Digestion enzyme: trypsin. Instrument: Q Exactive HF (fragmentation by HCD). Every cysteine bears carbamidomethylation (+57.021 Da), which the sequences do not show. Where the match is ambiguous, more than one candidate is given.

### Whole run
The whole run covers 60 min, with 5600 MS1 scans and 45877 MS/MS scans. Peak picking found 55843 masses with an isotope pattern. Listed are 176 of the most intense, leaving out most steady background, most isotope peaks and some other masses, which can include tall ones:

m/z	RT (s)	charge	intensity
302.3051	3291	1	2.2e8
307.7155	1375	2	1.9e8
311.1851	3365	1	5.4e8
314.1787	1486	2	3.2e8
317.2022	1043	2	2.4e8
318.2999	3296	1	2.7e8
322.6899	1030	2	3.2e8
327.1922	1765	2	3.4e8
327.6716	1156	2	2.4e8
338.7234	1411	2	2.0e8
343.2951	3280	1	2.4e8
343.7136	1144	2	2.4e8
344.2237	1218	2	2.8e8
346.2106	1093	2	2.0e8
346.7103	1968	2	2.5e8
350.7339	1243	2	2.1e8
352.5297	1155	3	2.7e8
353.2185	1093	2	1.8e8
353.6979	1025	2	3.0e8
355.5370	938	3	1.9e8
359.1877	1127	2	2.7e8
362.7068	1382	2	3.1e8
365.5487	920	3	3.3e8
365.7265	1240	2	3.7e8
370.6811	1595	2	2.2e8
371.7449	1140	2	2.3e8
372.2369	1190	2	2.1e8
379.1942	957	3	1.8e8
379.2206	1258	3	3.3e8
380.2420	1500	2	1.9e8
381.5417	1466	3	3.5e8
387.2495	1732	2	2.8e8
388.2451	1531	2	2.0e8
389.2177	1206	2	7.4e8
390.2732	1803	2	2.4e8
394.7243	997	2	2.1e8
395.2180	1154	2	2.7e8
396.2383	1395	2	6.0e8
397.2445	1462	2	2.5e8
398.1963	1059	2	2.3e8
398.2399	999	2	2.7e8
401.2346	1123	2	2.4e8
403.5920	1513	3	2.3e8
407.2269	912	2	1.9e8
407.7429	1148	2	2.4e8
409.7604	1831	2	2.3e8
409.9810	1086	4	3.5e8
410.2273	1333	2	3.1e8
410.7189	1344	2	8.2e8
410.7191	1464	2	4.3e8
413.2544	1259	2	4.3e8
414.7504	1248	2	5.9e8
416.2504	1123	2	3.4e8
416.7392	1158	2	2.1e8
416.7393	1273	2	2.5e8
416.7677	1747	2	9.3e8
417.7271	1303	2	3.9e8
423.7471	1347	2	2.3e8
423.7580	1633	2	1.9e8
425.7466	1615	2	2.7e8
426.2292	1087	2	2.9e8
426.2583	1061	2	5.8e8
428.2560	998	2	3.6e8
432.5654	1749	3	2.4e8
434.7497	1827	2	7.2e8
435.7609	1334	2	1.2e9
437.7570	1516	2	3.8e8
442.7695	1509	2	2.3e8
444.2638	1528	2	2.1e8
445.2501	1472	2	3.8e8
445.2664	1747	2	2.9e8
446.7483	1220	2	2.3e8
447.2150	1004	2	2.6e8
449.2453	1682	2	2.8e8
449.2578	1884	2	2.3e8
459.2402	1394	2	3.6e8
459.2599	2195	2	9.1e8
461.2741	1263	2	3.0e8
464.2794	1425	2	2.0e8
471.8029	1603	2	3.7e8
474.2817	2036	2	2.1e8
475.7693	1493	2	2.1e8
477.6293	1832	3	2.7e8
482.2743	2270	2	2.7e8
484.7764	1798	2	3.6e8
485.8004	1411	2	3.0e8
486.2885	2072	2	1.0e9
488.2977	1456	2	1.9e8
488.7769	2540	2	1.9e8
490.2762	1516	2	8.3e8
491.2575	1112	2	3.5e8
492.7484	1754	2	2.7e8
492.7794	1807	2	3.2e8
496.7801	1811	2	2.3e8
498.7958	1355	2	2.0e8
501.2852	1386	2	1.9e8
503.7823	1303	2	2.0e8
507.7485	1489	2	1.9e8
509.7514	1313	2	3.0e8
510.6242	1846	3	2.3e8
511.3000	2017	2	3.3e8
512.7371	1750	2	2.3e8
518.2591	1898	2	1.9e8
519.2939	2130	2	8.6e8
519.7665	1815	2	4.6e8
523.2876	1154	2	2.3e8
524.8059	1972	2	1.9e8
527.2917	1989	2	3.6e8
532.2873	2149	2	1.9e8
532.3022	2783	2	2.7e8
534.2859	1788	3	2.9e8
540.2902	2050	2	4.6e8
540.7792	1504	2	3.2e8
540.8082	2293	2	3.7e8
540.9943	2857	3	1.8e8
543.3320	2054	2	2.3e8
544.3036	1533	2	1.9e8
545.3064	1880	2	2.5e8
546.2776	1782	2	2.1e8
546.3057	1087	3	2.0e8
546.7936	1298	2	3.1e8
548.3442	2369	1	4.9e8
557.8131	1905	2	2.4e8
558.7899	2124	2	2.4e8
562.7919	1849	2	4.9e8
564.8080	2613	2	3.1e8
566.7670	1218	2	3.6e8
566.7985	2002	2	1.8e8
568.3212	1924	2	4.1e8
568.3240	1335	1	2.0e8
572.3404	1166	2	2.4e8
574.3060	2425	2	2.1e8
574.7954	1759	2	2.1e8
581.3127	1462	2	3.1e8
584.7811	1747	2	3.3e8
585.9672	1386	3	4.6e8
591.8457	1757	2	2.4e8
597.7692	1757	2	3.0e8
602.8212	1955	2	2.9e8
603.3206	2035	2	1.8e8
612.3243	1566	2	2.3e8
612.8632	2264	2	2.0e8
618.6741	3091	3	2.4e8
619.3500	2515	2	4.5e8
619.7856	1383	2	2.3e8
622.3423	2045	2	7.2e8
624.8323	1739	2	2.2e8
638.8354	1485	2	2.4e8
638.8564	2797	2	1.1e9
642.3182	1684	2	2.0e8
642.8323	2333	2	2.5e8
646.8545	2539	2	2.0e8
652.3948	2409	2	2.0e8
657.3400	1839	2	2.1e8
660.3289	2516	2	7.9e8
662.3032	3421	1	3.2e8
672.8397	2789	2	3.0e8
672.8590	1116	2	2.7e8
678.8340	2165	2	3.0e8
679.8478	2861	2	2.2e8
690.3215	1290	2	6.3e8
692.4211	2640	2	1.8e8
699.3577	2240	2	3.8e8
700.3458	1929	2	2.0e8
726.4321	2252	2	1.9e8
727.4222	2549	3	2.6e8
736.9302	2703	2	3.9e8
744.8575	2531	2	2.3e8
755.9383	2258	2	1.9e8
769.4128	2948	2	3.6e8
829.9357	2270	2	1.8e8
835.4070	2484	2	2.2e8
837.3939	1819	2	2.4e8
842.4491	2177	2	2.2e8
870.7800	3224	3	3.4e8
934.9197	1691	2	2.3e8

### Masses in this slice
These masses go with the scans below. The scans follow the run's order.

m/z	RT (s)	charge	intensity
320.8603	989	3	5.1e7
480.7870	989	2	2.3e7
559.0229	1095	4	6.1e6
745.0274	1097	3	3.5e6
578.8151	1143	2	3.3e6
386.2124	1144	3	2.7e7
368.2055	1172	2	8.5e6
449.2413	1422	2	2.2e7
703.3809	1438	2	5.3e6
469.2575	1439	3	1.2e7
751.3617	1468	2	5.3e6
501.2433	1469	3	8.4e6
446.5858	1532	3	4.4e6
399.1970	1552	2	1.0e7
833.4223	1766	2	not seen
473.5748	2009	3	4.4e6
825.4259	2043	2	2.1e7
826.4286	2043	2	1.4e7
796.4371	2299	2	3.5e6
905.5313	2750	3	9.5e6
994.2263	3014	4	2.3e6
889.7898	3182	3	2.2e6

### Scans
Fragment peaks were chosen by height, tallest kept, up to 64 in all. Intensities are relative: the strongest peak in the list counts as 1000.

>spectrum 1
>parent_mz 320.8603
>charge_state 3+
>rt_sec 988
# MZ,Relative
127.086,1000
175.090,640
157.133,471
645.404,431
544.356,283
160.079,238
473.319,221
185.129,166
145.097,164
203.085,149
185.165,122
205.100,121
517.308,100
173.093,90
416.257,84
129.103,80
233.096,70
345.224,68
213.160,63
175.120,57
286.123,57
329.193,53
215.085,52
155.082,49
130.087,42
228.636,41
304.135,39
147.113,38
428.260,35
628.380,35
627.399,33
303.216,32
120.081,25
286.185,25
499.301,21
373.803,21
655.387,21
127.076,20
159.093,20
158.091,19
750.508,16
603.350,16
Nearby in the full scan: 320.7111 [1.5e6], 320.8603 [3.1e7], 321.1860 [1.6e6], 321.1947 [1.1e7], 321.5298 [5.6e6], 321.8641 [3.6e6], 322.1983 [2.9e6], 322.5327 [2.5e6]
Proposed peptides: {"LAMTAGIRK": "99%"}
Ion assignments: 129.103 = y_1-H2O; 130.087 = y_1-NH3; 147.113 = y_1; 157.133 = a_2; 185.129 = b_2; 286.123 = internal AMT-H2O; 286.185 = y_2-NH3; 303.216 = y_2; 304.135 = internal AMT; 473.319 = y_4; 544.356 = y_5; 627.399 = y_6-H2O; 628.380 = y_6-NH3; 645.404 = y_6

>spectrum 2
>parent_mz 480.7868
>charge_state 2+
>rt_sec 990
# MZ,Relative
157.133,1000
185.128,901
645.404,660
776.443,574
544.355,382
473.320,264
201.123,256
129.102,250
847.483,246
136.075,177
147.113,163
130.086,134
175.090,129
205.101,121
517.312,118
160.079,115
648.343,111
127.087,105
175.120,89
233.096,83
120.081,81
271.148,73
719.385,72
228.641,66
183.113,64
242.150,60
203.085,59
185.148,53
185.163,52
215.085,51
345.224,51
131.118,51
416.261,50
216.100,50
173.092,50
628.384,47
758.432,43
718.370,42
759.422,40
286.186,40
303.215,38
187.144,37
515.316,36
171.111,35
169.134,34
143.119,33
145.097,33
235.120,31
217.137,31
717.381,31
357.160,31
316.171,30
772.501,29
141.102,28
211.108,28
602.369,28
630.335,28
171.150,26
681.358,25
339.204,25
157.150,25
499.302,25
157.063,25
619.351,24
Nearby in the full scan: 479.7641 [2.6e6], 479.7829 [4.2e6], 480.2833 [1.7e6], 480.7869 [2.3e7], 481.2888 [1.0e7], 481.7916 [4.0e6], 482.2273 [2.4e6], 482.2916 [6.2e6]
The same neutral mass as scan 1, in a different charge state and at about the same time. The peaks in common include that scan's b_2, y_1, y_2, y_4, y_5 and y_6.
Proposed peptides: {"LAMTAGIRK": "99%"}
Ion assignments: 129.102 = y_1-H2O; 130.086 = y_1-NH3; 145.097 = internal TA-CO; 147.113 = y_1; 157.133 = a_2; 173.092 = internal TA; 175.090 = internal AM-CO; 185.128 = b_2; 203.085 = internal AM; 205.101 = internal MT-CO; 215.085 = internal MT-H2O; 233.096 = internal MT; 242.150 = internal AGI; 286.186 = y_2-NH3; 303.215 = y_2; 316.171 = b_3; 473.320 = y_4; 544.355 = y_5; 628.384 = y_6-NH3; 645.404 = y_6; 758.432 = y_7-H2O; 759.422 = y_7-NH3; 776.443 = y_7; 847.483 = y_8

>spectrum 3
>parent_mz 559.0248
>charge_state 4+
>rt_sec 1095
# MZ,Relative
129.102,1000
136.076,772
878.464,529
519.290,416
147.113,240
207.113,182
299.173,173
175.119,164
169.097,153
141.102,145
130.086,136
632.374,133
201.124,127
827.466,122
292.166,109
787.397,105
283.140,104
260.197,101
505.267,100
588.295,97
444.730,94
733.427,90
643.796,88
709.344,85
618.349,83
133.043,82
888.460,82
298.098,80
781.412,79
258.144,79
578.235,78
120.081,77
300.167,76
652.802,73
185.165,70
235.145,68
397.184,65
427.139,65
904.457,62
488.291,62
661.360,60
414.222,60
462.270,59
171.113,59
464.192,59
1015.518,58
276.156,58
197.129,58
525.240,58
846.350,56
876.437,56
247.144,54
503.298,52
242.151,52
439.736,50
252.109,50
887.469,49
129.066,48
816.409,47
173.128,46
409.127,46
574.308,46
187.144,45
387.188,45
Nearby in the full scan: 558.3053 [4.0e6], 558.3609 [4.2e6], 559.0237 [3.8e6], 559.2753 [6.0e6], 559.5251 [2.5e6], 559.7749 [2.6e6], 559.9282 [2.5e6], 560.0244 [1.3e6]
Proposed peptides: {"YKPANNQIECHPYLTQEK": "99%"}
Ion assignments: 129.102 = y_1-H2O; 130.086 = y_1-NH3; 133.043 = immonium C(cam); 136.076 = immonium Y; 147.113 = y_1; 258.144 = y_2-H2O; 276.156 = y_2; 283.140 = internal PAN; 292.166 = b_2; 387.188 = y_3-NH3; 397.184 = internal PANN; 409.127 = internal ECH-H2O; 427.139 = internal ECH; 439.736 = y_7++; 505.267 = y_4; 525.240 = internal PANNQ; 618.349 = y_5; 643.796 = y_10-H2O++; 652.802 = y_10++; 709.344 = y_11++; 781.412 = y_6; 816.409 = b_7; 878.464 = y_7; 1015.518 = y_8

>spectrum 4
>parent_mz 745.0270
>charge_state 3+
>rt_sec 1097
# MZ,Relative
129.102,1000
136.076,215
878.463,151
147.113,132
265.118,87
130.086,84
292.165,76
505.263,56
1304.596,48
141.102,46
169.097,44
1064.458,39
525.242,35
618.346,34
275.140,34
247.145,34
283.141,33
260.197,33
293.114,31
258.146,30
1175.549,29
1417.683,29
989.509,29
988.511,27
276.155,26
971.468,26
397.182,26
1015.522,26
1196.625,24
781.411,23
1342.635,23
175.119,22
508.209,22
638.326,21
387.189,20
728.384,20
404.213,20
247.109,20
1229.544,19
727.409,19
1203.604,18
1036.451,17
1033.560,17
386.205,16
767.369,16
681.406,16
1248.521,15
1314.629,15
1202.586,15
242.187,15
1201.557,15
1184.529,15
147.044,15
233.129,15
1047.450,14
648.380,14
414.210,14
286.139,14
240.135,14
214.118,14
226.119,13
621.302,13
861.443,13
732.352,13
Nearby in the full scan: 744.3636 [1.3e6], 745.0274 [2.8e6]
Same neutral mass as scan 3, in a different charge state and at about the same time. Recurring here: that scan's b_2, y_1, y_2, y_4, y_5, y_6, y_7 and y_8.
Proposed peptides: {"YKPANNQIECHPYLTQEK": "99%"}
Ion assignments: 129.102 = y_1-H2O; 130.086 = y_1-NH3; 136.076 = immonium Y; 147.113 = y_1; 258.146 = y_2-H2O; 275.140 = b_2-NH3; 276.155 = y_2; 283.141 = internal PAN; 292.165 = b_2; 386.205 = y_3-H2O; 387.189 = y_3-NH3; 397.182 = internal PANN; 404.213 = y_3; 505.263 = y_4; 525.242 = internal PANNQ; 618.346 = y_5; 638.326 = internal PANNQI; 732.352 = internal PYLTQE; 781.411 = y_6; 861.443 = y_7-NH3; 878.463 = y_7; 971.468 = y_16++; 1015.522 = y_8; 1175.549 = y_9; 1304.596 = y_10; 1417.683 = y_11

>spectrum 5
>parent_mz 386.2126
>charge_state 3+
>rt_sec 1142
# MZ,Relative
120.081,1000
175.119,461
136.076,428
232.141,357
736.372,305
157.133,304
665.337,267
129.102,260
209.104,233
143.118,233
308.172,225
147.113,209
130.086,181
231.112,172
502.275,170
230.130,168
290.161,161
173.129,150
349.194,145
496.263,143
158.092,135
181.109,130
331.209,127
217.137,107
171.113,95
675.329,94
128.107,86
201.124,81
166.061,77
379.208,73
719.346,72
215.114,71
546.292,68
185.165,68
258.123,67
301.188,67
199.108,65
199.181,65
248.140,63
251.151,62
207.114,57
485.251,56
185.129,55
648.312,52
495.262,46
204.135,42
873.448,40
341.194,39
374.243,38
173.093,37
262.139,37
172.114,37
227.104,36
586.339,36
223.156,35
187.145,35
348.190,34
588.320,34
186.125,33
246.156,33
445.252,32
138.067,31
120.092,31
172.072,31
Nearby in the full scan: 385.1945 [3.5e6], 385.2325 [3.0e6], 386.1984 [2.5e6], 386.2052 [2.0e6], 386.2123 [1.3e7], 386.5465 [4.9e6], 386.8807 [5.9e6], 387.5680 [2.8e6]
Proposed peptides: {"LGIHAYGNVGR": "98%"}
Ion assignments: 136.076 = immonium Y; 143.118 = a_2; 158.092 = y_1-NH3; 171.113 = b_2; 175.119 = y_1; 215.114 = y_2-NH3; 232.141 = y_2; 308.172 = internal GIH; 331.209 = y_3; 379.208 = internal GIHA; 445.252 = y_4; 485.251 = y_5-NH3; 502.275 = y_5; 648.312 = y_6-NH3; 665.337 = y_6; 719.346 = y_7-NH3; 736.372 = y_7

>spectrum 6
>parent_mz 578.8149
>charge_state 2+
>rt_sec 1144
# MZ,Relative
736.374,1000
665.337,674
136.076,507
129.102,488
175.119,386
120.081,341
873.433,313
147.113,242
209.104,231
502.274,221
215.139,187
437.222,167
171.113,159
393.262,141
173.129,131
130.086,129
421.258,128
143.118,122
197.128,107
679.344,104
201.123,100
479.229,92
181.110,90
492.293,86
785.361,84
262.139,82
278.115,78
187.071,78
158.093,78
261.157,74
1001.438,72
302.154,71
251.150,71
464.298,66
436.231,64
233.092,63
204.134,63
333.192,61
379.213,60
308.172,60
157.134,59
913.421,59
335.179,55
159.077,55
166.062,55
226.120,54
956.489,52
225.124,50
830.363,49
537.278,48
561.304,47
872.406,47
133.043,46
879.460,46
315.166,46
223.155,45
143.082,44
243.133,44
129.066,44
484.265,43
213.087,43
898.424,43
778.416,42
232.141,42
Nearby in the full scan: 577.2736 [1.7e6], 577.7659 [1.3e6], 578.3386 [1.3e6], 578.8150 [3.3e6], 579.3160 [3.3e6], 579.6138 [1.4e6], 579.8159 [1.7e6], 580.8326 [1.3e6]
The same neutral mass as scan 5, in a different charge state and at about the same time. Shared peaks include scan 5's b_2, y_1, y_2, y_5, y_6 and y_7.
Proposed peptides: {"LGIHAYGNVGR": "99%"}
Ion assignments: 136.076 = immonium Y; 143.118 = a_2; 158.093 = y_1-NH3; 171.113 = b_2; 175.119 = y_1; 181.110 = internal HA-CO; 209.104 = internal HA; 223.155 = internal IH-CO; 232.141 = y_2; 251.150 = internal IH; 308.172 = internal GIH; 393.262 = a_4; 421.258 = b_4; 437.222 = y_8++; 464.298 = a_5; 492.293 = b_5; 502.274 = y_5; 665.337 = y_6; 736.374 = y_7; 873.433 = y_8

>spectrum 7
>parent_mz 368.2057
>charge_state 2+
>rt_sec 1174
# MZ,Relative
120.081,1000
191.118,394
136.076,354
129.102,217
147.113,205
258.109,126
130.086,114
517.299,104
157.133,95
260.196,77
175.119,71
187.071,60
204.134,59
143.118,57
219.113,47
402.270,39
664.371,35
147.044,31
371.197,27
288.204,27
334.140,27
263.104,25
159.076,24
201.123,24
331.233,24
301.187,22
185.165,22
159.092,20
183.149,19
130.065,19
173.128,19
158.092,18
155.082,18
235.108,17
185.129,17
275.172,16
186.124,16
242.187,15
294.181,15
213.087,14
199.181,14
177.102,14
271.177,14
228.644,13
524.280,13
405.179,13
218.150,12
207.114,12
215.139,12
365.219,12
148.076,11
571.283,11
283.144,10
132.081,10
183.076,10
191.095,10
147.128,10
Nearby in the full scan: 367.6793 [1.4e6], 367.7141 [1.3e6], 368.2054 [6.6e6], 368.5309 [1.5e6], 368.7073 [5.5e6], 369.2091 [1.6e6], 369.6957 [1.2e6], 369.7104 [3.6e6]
Proposed peptides: {"AFDAALK": "99%"}
Ion assignments: 120.081 = immonium F; 129.102 = y_1-H2O; 130.086 = y_1-NH3; 147.113 = y_1; 157.133 = internal AL-CO; 159.076 = internal DA-CO; 185.129 = internal AL; 187.071 = internal DA; 191.118 = a_2; 219.113 = b_2; 235.108 = internal FD-CO; 242.187 = y_2-H2O; 258.109 = internal DAA; 260.196 = y_2; 263.104 = internal FD; 331.233 = y_3; 334.140 = b_3; 402.270 = y_4; 405.179 = b_4; 517.299 = y_5; 571.283 = b_6-H2O; 664.371 = y_6

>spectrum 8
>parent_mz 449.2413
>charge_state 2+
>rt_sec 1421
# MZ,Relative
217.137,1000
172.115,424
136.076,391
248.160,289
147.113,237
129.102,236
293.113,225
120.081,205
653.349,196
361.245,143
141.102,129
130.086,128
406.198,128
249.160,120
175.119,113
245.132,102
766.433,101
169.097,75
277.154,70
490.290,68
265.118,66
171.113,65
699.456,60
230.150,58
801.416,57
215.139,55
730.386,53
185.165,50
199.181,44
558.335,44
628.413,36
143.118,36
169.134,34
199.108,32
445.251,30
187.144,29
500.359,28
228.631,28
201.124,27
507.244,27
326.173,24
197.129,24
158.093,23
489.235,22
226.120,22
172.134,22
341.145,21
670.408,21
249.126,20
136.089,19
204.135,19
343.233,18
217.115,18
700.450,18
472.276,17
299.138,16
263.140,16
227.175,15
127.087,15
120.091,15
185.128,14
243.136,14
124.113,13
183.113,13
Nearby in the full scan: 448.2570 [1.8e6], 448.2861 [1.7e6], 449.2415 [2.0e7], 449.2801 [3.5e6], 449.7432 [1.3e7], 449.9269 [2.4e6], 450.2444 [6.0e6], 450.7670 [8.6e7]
Proposed peptides: {"MLYEITK": "99%"}
Ion assignments: 129.102 = y_1-H2O; 130.086 = y_1-NH3; 136.076 = immonium Y; 147.113 = y_1; 187.144 = internal IT-CO; 197.129 = internal IT-H2O; 215.139 = internal IT; 217.137 = a_2; 230.150 = y_2-H2O; 243.136 = internal EI; 245.132 = b_2; 248.160 = y_2; 249.160 = internal LY-CO; 265.118 = internal YE-CO; 277.154 = internal LY; 293.113 = internal YE; 343.233 = y_3-H2O; 361.245 = y_3; 406.198 = internal LYE; 472.276 = y_4-H2O; 490.290 = y_4; 507.244 = internal YEIT; 653.349 = y_5; 766.433 = y_6

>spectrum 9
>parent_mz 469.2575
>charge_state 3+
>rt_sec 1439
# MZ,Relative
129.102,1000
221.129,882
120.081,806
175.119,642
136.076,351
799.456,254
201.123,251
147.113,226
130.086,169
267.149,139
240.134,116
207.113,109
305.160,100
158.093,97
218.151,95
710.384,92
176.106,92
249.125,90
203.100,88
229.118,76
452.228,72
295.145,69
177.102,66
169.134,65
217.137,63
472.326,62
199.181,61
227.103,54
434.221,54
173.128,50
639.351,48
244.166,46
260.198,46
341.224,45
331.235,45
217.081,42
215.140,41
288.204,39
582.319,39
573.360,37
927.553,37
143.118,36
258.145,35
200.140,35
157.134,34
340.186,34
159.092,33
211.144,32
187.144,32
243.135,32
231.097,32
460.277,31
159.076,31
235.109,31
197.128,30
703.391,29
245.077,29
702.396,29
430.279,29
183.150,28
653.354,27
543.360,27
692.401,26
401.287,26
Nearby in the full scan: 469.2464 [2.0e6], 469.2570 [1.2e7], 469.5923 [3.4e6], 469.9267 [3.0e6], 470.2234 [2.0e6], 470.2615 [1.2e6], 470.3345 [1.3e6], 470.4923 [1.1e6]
Proposed peptides: {"TFTEKPELELAK": "99%"}
Ion assignments: 120.081 = immonium F; 129.102 = y_1-H2O; 130.086 = y_1-NH3; 147.113 = y_1; 200.140 = y_2-H2O; 201.123 = y_2-NH3; 218.151 = y_2; 221.129 = a_2; 249.125 = b_2; 331.235 = y_3; 340.186 = internal PEL; 460.277 = y_4; 573.360 = y_5; 653.354 = internal PELELA; 799.456 = y_7; 927.553 = y_8

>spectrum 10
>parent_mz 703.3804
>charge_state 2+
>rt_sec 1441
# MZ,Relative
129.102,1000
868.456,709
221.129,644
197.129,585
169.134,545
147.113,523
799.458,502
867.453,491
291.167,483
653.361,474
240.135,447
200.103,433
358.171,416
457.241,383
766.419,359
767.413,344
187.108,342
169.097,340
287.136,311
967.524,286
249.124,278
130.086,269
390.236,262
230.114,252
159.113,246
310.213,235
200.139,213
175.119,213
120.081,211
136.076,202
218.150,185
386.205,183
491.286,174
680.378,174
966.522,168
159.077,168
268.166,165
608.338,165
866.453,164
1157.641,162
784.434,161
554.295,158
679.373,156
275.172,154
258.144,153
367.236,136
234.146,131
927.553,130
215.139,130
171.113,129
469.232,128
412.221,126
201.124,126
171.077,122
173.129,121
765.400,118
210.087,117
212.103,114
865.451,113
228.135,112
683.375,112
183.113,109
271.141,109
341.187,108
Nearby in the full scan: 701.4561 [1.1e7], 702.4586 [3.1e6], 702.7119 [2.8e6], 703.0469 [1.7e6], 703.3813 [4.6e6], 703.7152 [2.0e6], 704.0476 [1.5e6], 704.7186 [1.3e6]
Same neutral mass as scan 9, in a different charge state and at about the same time. Shared peaks include that scan's b_2, y_1, y_2, y_7 and y_8.
Proposed peptides: {"TFTEKPELELAK": "90%"}
Ion assignments: 120.081 = immonium F; 129.102 = y_1-H2O; 130.086 = y_1-NH3; 147.113 = y_1; 200.139 = y_2-H2O; 201.124 = y_2-NH3; 218.150 = y_2; 221.129 = a_2; 249.124 = b_2; 799.458 = y_7; 927.553 = y_8; 1157.641 = y_10

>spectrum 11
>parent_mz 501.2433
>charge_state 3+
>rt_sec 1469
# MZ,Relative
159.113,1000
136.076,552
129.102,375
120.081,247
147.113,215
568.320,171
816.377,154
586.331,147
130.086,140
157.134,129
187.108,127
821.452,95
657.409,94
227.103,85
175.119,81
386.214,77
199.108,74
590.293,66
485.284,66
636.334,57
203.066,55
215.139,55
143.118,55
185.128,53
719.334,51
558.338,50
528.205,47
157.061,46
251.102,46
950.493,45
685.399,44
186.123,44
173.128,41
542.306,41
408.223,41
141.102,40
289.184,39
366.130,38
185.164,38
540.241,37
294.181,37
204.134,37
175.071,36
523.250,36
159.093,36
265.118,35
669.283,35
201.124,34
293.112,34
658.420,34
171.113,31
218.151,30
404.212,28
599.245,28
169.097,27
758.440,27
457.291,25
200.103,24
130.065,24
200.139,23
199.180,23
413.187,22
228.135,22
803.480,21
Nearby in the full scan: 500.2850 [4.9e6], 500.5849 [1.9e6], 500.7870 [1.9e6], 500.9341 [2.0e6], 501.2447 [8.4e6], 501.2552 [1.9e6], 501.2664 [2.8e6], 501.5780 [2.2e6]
Proposed peptides: {"SVSDYEGKLDNFK": "99%"}
Ion assignments: 120.081 = immonium F; 129.102 = y_1-H2O; 130.086 = y_1-NH3; 136.076 = immonium Y; 147.113 = y_1; 159.113 = a_2; 169.097 = b_2-H2O; 175.071 = internal SD-CO; 186.123 = internal GK; 187.108 = b_2; 203.066 = internal SD; 265.118 = internal YE-CO; 293.112 = internal YE; 294.181 = y_2; 366.130 = internal SDY; 408.223 = y_3; 523.250 = y_4; 636.334 = y_5; 821.452 = y_7; 950.493 = y_8

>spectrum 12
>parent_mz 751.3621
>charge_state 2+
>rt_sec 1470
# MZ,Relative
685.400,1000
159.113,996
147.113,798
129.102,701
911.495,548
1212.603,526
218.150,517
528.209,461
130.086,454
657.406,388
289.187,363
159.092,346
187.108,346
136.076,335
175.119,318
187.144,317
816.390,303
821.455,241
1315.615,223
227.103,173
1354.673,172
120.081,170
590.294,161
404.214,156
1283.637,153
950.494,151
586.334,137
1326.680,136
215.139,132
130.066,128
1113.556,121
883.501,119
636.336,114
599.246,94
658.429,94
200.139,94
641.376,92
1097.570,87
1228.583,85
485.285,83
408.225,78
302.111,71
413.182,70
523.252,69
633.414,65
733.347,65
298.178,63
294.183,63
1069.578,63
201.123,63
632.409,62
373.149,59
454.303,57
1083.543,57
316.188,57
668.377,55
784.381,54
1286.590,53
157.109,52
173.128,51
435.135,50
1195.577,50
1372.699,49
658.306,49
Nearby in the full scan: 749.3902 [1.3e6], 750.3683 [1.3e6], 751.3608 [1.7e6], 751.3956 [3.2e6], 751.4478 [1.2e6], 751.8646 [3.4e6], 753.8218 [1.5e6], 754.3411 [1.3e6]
Same neutral mass as scan 11, at another charge and at about the same time. Shared peaks include that scan's b_2, y_1, y_2, y_3, y_4, y_5, y_7 and y_8.
Proposed peptides: {"SVSDYEGKLDNFK": "99%"}
Ion assignments: 120.081 = immonium F; 129.102 = y_1-H2O; 130.086 = y_1-NH3; 136.076 = immonium Y; 147.113 = y_1; 159.113 = a_2; 187.108 = b_2; 294.183 = y_2; 408.225 = y_3; 523.252 = y_4; 636.336 = y_5; 658.306 = y_11++; 821.455 = y_7; 950.494 = y_8; 1113.556 = y_9; 1228.583 = y_10; 1315.615 = y_11

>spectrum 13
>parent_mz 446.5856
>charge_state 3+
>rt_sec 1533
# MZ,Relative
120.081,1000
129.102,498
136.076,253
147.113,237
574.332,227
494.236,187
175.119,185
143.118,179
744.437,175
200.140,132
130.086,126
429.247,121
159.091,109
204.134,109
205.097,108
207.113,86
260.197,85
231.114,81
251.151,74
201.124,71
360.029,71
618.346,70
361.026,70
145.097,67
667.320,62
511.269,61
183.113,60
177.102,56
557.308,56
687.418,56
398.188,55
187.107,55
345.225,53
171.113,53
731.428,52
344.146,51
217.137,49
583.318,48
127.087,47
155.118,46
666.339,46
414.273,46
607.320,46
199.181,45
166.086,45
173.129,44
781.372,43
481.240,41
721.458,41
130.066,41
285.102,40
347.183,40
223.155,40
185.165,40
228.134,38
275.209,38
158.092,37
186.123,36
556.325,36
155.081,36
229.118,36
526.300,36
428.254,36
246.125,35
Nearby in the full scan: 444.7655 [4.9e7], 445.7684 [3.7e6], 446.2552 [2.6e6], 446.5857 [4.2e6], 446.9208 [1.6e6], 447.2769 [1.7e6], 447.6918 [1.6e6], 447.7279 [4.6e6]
Proposed peptides: {"HLNEILDDLKK": "90%"}
Ion assignments: 129.102 = y_1-H2O; 130.086 = y_1-NH3; 147.113 = y_1; 223.155 = a_2; 251.151 = b_2; 275.209 = y_2; 347.183 = b_3-H2O; 494.236 = b_4; 607.320 = b_5; 618.346 = y_5; 731.428 = y_6

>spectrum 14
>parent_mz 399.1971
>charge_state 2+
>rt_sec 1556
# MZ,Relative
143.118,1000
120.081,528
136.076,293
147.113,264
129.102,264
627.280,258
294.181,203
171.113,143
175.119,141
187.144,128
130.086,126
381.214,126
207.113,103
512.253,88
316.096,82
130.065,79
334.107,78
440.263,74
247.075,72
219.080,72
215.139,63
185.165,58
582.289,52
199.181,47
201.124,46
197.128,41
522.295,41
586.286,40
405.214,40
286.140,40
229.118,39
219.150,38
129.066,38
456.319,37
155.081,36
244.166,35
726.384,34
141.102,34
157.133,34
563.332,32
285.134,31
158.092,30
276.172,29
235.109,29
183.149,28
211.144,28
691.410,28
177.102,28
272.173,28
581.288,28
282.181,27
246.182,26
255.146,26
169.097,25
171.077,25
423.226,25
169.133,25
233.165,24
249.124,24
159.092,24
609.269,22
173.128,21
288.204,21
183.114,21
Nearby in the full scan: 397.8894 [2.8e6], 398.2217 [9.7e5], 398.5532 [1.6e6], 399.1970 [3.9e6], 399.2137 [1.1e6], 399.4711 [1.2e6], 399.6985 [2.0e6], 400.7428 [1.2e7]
Proposed peptides: {"GLDMSFK": "95%"}
Ion assignments: 120.081 = immonium F; 129.102 = y_1-H2O; 130.086 = y_1-NH3; 143.118 = a_2; 147.113 = y_1; 171.113 = b_2; 201.124 = internal LD-CO; 207.113 = internal SF-CO; 219.080 = internal MS; 229.118 = internal LD; 235.109 = internal SF; 247.075 = internal DM; 276.172 = y_2-H2O; 286.140 = b_3; 294.181 = y_2; 316.096 = internal DMS-H2O; 334.107 = internal DMS; 381.214 = y_3; 512.253 = y_4; 609.269 = y_5-H2O; 627.280 = y_5

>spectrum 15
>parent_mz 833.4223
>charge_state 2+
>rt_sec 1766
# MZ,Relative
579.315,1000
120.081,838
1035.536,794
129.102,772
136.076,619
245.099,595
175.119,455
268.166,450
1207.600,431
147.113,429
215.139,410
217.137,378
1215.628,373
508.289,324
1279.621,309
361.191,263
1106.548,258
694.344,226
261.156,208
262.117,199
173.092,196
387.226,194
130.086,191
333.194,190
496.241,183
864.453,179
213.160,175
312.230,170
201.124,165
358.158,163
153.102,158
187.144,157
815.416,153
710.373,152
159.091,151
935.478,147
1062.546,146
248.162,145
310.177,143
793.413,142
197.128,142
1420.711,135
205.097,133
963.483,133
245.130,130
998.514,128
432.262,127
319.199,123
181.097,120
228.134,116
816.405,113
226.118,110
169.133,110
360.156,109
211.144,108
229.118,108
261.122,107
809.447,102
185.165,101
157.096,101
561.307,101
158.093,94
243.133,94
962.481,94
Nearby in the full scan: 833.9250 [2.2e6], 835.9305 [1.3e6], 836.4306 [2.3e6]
Proposed peptides: {"ATITPM(+15.99)PEVTLGEYK": "99%"}
Ion assignments: 129.102 = y_1-H2O; 130.086 = y_1-NH3; 136.076 = immonium Y; 147.113 = y_1; 173.092 = b_2; 268.166 = b_3-H2O; 310.177 = y_2; 387.226 = b_4; 496.241 = y_4; 710.373 = y_6; 793.413 = b_8-CH4SO; 809.447 = y_7; 1035.536 = y_9; 1215.628 = y_11-CH4SO; 1279.621 = y_11

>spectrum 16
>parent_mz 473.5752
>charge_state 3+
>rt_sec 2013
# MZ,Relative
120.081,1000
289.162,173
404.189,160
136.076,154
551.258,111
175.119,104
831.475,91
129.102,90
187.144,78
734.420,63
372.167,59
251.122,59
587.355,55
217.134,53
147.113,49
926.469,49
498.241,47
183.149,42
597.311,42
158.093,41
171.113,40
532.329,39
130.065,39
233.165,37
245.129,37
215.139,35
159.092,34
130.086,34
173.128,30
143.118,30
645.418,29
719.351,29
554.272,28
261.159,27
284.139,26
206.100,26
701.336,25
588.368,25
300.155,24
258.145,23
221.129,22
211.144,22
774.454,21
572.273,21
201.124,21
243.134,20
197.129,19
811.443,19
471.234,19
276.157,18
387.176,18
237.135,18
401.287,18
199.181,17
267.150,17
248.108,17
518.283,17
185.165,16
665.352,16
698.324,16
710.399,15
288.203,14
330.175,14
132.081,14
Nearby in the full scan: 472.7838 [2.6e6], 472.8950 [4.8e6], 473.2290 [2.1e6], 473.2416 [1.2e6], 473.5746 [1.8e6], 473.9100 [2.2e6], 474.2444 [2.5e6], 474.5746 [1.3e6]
Proposed peptides: {"MFTIDTLVGHER": "99%"}
Ion assignments: 120.081 = immonium F; 158.093 = y_1-NH3; 175.119 = y_1; 251.122 = a_2; 498.241 = y_4; 597.311 = y_5; 710.399 = y_6; 811.443 = y_7; 926.469 = y_8

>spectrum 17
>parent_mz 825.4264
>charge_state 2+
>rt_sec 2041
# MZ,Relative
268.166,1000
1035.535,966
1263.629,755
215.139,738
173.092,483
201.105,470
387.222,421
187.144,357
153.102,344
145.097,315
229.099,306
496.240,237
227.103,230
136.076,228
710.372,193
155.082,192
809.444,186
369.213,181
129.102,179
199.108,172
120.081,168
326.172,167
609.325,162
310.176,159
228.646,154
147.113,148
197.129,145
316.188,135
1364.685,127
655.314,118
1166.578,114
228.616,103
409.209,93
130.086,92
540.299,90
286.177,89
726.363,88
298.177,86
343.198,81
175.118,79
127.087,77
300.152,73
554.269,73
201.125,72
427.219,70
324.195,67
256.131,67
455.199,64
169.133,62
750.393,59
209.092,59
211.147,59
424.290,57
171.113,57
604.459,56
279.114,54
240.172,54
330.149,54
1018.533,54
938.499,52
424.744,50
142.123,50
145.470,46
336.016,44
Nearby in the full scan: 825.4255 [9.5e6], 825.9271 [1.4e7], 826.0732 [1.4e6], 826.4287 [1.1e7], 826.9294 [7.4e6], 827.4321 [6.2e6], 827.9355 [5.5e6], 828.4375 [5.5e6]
Relative to scan 15, this peptide measures about 15.99 Da lighter. The peaks in common include scan 15's b_2, b_4, y_1, y_2, y_4, y_6, y_7 and y_9. Shifted by that mass: that scan's y_11 to 1263.629.
Proposed peptides: {"ATITPMPEVTLGEYK": "99%"}
Ion assignments: 129.102 = y_1-H2O; 130.086 = y_1-NH3; 136.076 = immonium Y; 145.097 = a_2; 147.113 = y_1; 155.082 = b_2-H2O; 171.113 = internal LG; 173.092 = b_2; 187.144 = internal TI-CO; 197.129 = internal TI-H2O; 199.108 = internal TP; 201.105 = internal PM-CO; 201.125 = internal VT; 209.092 = internal PE-H2O; 215.139 = internal TI; 227.103 = internal PE; 229.099 = internal PM; 268.166 = b_3-H2O; 286.177 = b_3; 298.177 = internal TIT-H2O; 310.176 = y_2; 316.188 = internal TIT; 326.172 = internal PEV; 330.149 = internal TPM; 369.213 = b_4-H2O; 387.222 = b_4; 427.219 = internal PEVT; 455.199 = internal PMPE; 496.240 = y_4; 540.299 = internal PEVTL; 554.269 = internal PMPEV; 609.325 = y_5; 655.314 = internal PMPEVT; 710.372 = y_6; 809.444 = y_7; 1035.535 = y_9; 1166.578 = y_10; 1263.629 = y_11; 1364.685 = y_12

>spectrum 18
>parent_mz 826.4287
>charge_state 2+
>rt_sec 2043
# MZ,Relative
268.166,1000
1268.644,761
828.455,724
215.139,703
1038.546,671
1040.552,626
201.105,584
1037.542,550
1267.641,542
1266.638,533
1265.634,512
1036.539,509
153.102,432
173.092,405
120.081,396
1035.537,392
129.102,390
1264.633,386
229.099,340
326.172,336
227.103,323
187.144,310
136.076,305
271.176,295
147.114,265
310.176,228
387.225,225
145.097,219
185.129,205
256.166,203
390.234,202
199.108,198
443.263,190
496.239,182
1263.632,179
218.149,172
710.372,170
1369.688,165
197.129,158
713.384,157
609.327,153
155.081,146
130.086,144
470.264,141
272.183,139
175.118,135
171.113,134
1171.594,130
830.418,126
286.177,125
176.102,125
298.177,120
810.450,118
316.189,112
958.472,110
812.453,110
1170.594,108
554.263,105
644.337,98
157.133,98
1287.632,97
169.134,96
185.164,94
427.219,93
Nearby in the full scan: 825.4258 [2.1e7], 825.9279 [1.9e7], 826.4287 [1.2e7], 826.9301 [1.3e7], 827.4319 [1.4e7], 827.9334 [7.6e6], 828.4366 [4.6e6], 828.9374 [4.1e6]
Proposed peptides: {"ATITPMPEVTLGEYK via the M+2 peak": "99%"}
Ion assignments: 129.102 = y_1-H2O; 130.086 = y_1-NH3; 136.076 = immonium Y; 145.097 = a_2; 147.114 = y_1; 155.081 = b_2-H2O; 173.092 = b_2; 268.166 = b_3-H2O; 286.177 = b_3; 298.177 = internal TIT-H2O; 310.176 = y_2; 316.189 = internal TIT; 326.172 = internal PEV; 387.225 = b_4; 427.219 = internal PEVT; 496.239 = y_4; 554.263 = internal PMPEV; 609.327 = y_5; 710.372 = y_6; 1035.537 = y_9; 1036.539 = y_9 13C; 1037.542 = y_9 13C2; 1038.546 = y_9 13C3; 1263.632 = y_11; 1264.633 = y_11 13C; 1265.634 = y_11 13C2; 1266.638 = y_11 13C3

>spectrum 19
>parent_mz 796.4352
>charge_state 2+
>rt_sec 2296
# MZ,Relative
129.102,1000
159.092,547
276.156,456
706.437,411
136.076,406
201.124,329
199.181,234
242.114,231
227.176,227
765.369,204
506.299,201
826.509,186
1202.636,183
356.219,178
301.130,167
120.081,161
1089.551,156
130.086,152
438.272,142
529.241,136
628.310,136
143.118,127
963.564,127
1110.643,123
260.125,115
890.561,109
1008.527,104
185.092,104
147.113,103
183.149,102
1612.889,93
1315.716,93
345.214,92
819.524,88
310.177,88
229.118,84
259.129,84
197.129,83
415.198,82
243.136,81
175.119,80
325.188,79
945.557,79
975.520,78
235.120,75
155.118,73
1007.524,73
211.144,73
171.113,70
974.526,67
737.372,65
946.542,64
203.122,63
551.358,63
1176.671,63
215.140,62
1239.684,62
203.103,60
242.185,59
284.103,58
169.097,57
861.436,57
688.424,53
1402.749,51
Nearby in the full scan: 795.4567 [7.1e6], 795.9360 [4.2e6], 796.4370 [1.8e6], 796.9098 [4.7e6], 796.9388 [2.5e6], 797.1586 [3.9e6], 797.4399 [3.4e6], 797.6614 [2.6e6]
Proposed peptides: {"DIWNVHPINLIKE via the M+1 peak": "99%"}
Ion assignments: 159.092 = immonium W; 201.124 = a_2; 229.118 = b_2; 259.129 = y_2-NH3; 276.156 = y_2; 325.188 = internal PIN; 415.198 = b_3; 438.272 = internal PINL; 529.241 = b_4; 551.358 = internal PINLI; 628.310 = b_5; 737.372 = a_6; 765.369 = b_6; 826.509 = y_7; 945.557 = y_8-H2O; 946.542 = y_8-NH3; 963.564 = y_8; 1089.551 = b_9; 1176.671 = y_10; 1202.636 = b_10; 1315.716 = b_11

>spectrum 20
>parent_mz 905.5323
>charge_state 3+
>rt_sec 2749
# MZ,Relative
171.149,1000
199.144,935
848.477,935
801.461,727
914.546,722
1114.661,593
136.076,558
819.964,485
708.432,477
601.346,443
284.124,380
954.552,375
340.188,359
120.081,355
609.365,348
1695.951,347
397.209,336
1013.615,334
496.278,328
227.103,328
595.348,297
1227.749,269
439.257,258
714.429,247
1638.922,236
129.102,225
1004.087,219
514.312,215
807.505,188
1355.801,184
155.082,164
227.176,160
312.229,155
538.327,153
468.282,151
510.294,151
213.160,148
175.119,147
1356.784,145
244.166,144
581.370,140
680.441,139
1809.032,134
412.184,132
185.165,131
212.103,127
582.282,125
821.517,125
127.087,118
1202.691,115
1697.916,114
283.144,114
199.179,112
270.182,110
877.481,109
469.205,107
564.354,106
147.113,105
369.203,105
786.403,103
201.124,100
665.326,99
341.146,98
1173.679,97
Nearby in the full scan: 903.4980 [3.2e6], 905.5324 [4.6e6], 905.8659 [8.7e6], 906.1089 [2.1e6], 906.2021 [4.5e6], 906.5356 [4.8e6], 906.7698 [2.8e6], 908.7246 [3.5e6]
Proposed peptides: {"VVLGPELVVLGPGEQLTVLSLSGGRPK": "99%"}
Ion assignments: 127.087 = internal GP-CO; 129.102 = y_1-H2O; 147.113 = y_1; 155.082 = internal GP; 171.149 = a_2; 185.165 = internal VL-CO; 199.144 = b_2; 201.124 = internal TV; 212.103 = internal GPG; 213.160 = internal VL; 227.103 = internal PE; 244.166 = y_2; 270.182 = internal VLG; 284.124 = internal GPE; 312.229 = b_3; 340.188 = internal PEL; 341.146 = internal GPGE; 397.209 = internal LGPE; 412.184 = internal PGEQ; 439.257 = internal PELV; 514.312 = y_5; 538.327 = internal PELVV; 595.348 = b_6; 601.346 = y_6; 680.441 = a_7; 708.432 = b_7; 714.429 = y_7; 801.461 = y_8; 807.505 = b_8; 819.964 = y_16++; 848.477 = y_17++; 914.546 = y_9; 954.552 = y_19++; 1004.087 = y_20++; 1013.615 = y_10; 1114.661 = y_11; 1173.679 = y_23++; 1227.749 = y_12; 1355.801 = y_13; 1638.922 = y_16; 1695.951 = y_17; 1809.032 = y_18

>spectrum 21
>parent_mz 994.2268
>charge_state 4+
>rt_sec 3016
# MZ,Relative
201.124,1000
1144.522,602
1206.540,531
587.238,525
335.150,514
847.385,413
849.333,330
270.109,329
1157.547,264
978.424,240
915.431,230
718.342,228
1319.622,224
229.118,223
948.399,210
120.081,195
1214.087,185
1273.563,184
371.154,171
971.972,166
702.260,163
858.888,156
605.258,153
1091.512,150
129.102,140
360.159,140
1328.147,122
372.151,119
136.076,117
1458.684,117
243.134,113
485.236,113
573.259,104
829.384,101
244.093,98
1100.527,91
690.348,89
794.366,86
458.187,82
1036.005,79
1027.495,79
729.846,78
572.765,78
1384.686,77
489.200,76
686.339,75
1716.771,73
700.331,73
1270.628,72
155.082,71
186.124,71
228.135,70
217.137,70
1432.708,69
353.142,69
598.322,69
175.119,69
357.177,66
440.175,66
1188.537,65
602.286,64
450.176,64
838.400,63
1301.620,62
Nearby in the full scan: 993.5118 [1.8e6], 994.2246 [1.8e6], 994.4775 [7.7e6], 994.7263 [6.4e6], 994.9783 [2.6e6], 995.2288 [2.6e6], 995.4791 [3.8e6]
Proposed peptides: {"DIPGDTSFLEMLDILNEQLIEEGKEPVVFDHDCR": "99%"}
Ion assignments: 120.081 = immonium F; 155.082 = internal PG; 175.119 = y_1; 186.124 = internal GK; 201.124 = a_2; 228.135 = internal LN; 229.118 = b_2; 243.134 = internal LE; 244.093 = internal NE; 270.109 = internal PGD; 335.150 = y_2; 357.177 = internal LNE; 360.159 = internal MLD; 371.154 = internal PGDT; 372.151 = internal NEQ; 450.176 = y_3; 458.187 = internal PGDTS; 485.236 = internal LNEQ; 489.200 = internal EMLD; 572.765 = y_9++; 587.238 = y_4; 605.258 = internal PGDTSF; 702.260 = y_5; 729.846 = y_12++; 794.366 = y_13++; 849.333 = y_6; 858.888 = y_14++; 915.431 = y_15++; 948.399 = y_7; 971.972 = y_16++; 1027.495 = y_17-NH3++; 1036.005 = y_17++; 1091.512 = y_18-H2O++; 1100.527 = y_18++; 1144.522 = y_9; 1157.547 = y_19++; 1188.537 = b_11-H2O; 1206.540 = b_11; 1214.087 = y_20++; 1270.628 = y_21++; 1273.563 = y_10; 1301.620 = b_12-H2O; 1319.622 = b_12; 1328.147 = y_22++; 1384.686 = y_23++; 1458.684 = y_12; 1716.771 = y_14

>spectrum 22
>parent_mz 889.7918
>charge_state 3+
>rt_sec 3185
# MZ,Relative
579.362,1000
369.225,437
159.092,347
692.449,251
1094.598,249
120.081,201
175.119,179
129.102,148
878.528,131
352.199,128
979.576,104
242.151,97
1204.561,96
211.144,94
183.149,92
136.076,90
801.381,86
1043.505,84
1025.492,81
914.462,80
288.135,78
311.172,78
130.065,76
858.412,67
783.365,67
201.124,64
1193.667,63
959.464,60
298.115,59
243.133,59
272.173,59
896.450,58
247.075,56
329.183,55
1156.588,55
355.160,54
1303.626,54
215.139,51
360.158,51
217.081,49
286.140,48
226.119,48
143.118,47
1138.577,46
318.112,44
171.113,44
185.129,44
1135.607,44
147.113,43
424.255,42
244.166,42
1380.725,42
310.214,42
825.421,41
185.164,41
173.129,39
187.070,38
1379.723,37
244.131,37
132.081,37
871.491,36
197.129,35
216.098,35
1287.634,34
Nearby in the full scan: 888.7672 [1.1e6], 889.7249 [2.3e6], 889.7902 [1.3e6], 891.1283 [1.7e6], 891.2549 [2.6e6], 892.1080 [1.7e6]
Proposed peptides: {"EWEDKIIELMDAVDTWIPLPPR via the M+1 peak": "99%"}
Ion assignments: 143.118 = internal AV-CO; 159.092 = immonium W; 171.113 = internal AV; 175.119 = y_1; 183.149 = internal IP-CO; 187.070 = internal DA; 211.144 = internal IP; 215.139 = internal IE-CO; 217.081 = internal DT; 243.133 = internal IE; 244.131 = internal DK; 247.075 = internal MD; 272.173 = y_2; 286.140 = internal DAV; 288.135 = a_2; 298.115 = b_2-H2O; 318.112 = internal MDA; 352.199 = y_3-NH3; 360.158 = internal LMD; 369.225 = y_3; 579.362 = y_5; 692.449 = y_6; 783.365 = b_6-H2O; 801.381 = b_6; 878.528 = y_7; 896.450 = b_7-H2O; 914.462 = b_7; 979.576 = y_8; 1025.492 = b_8-H2O; 1043.505 = b_8; 1094.598 = y_9; 1138.577 = b_9-H2O; 1156.588 = b_9; 1193.667 = y_10; 1287.634 = b_10; 1379.723 = y_12; 1380.725 = y_12 13C

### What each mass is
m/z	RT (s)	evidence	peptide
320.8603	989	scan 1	LAMTAGIRK
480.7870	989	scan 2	LAMTAGIRK
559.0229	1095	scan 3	YKPANNQIECHPYLTQEK
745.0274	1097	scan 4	YKPANNQIECHPYLTQEK
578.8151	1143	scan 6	LGIHAYGNVGR
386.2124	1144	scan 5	LGIHAYGNVGR
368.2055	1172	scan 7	AFDAALK
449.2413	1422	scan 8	MLYEITK
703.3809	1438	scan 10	TFTEKPELELAK
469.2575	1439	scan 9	TFTEKPELELAK
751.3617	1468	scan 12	SVSDYEGKLDNFK
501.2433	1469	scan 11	SVSDYEGKLDNFK
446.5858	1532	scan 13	HLNEILDDLKK
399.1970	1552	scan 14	GLDMSFK
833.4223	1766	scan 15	ATITPM(+15.99)PEVTLGEYK
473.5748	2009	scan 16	MFTIDTLVGHER
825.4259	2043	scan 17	ATITPMPEVTLGEYK
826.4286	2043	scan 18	ATITPMPEVTLGEYK via the M+2 peak
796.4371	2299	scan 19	DIWNVHPINLIKE via the M+1 peak
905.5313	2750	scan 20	VVLGPELVVLGPGEQLTVLSLSGGRPK
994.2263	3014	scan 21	DIPGDTSFLEMLDILNEQLIEEGKEPVVFDHDCR
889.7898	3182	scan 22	EWEDKIIELMDAVDTWIPLPPR via the M+1 peak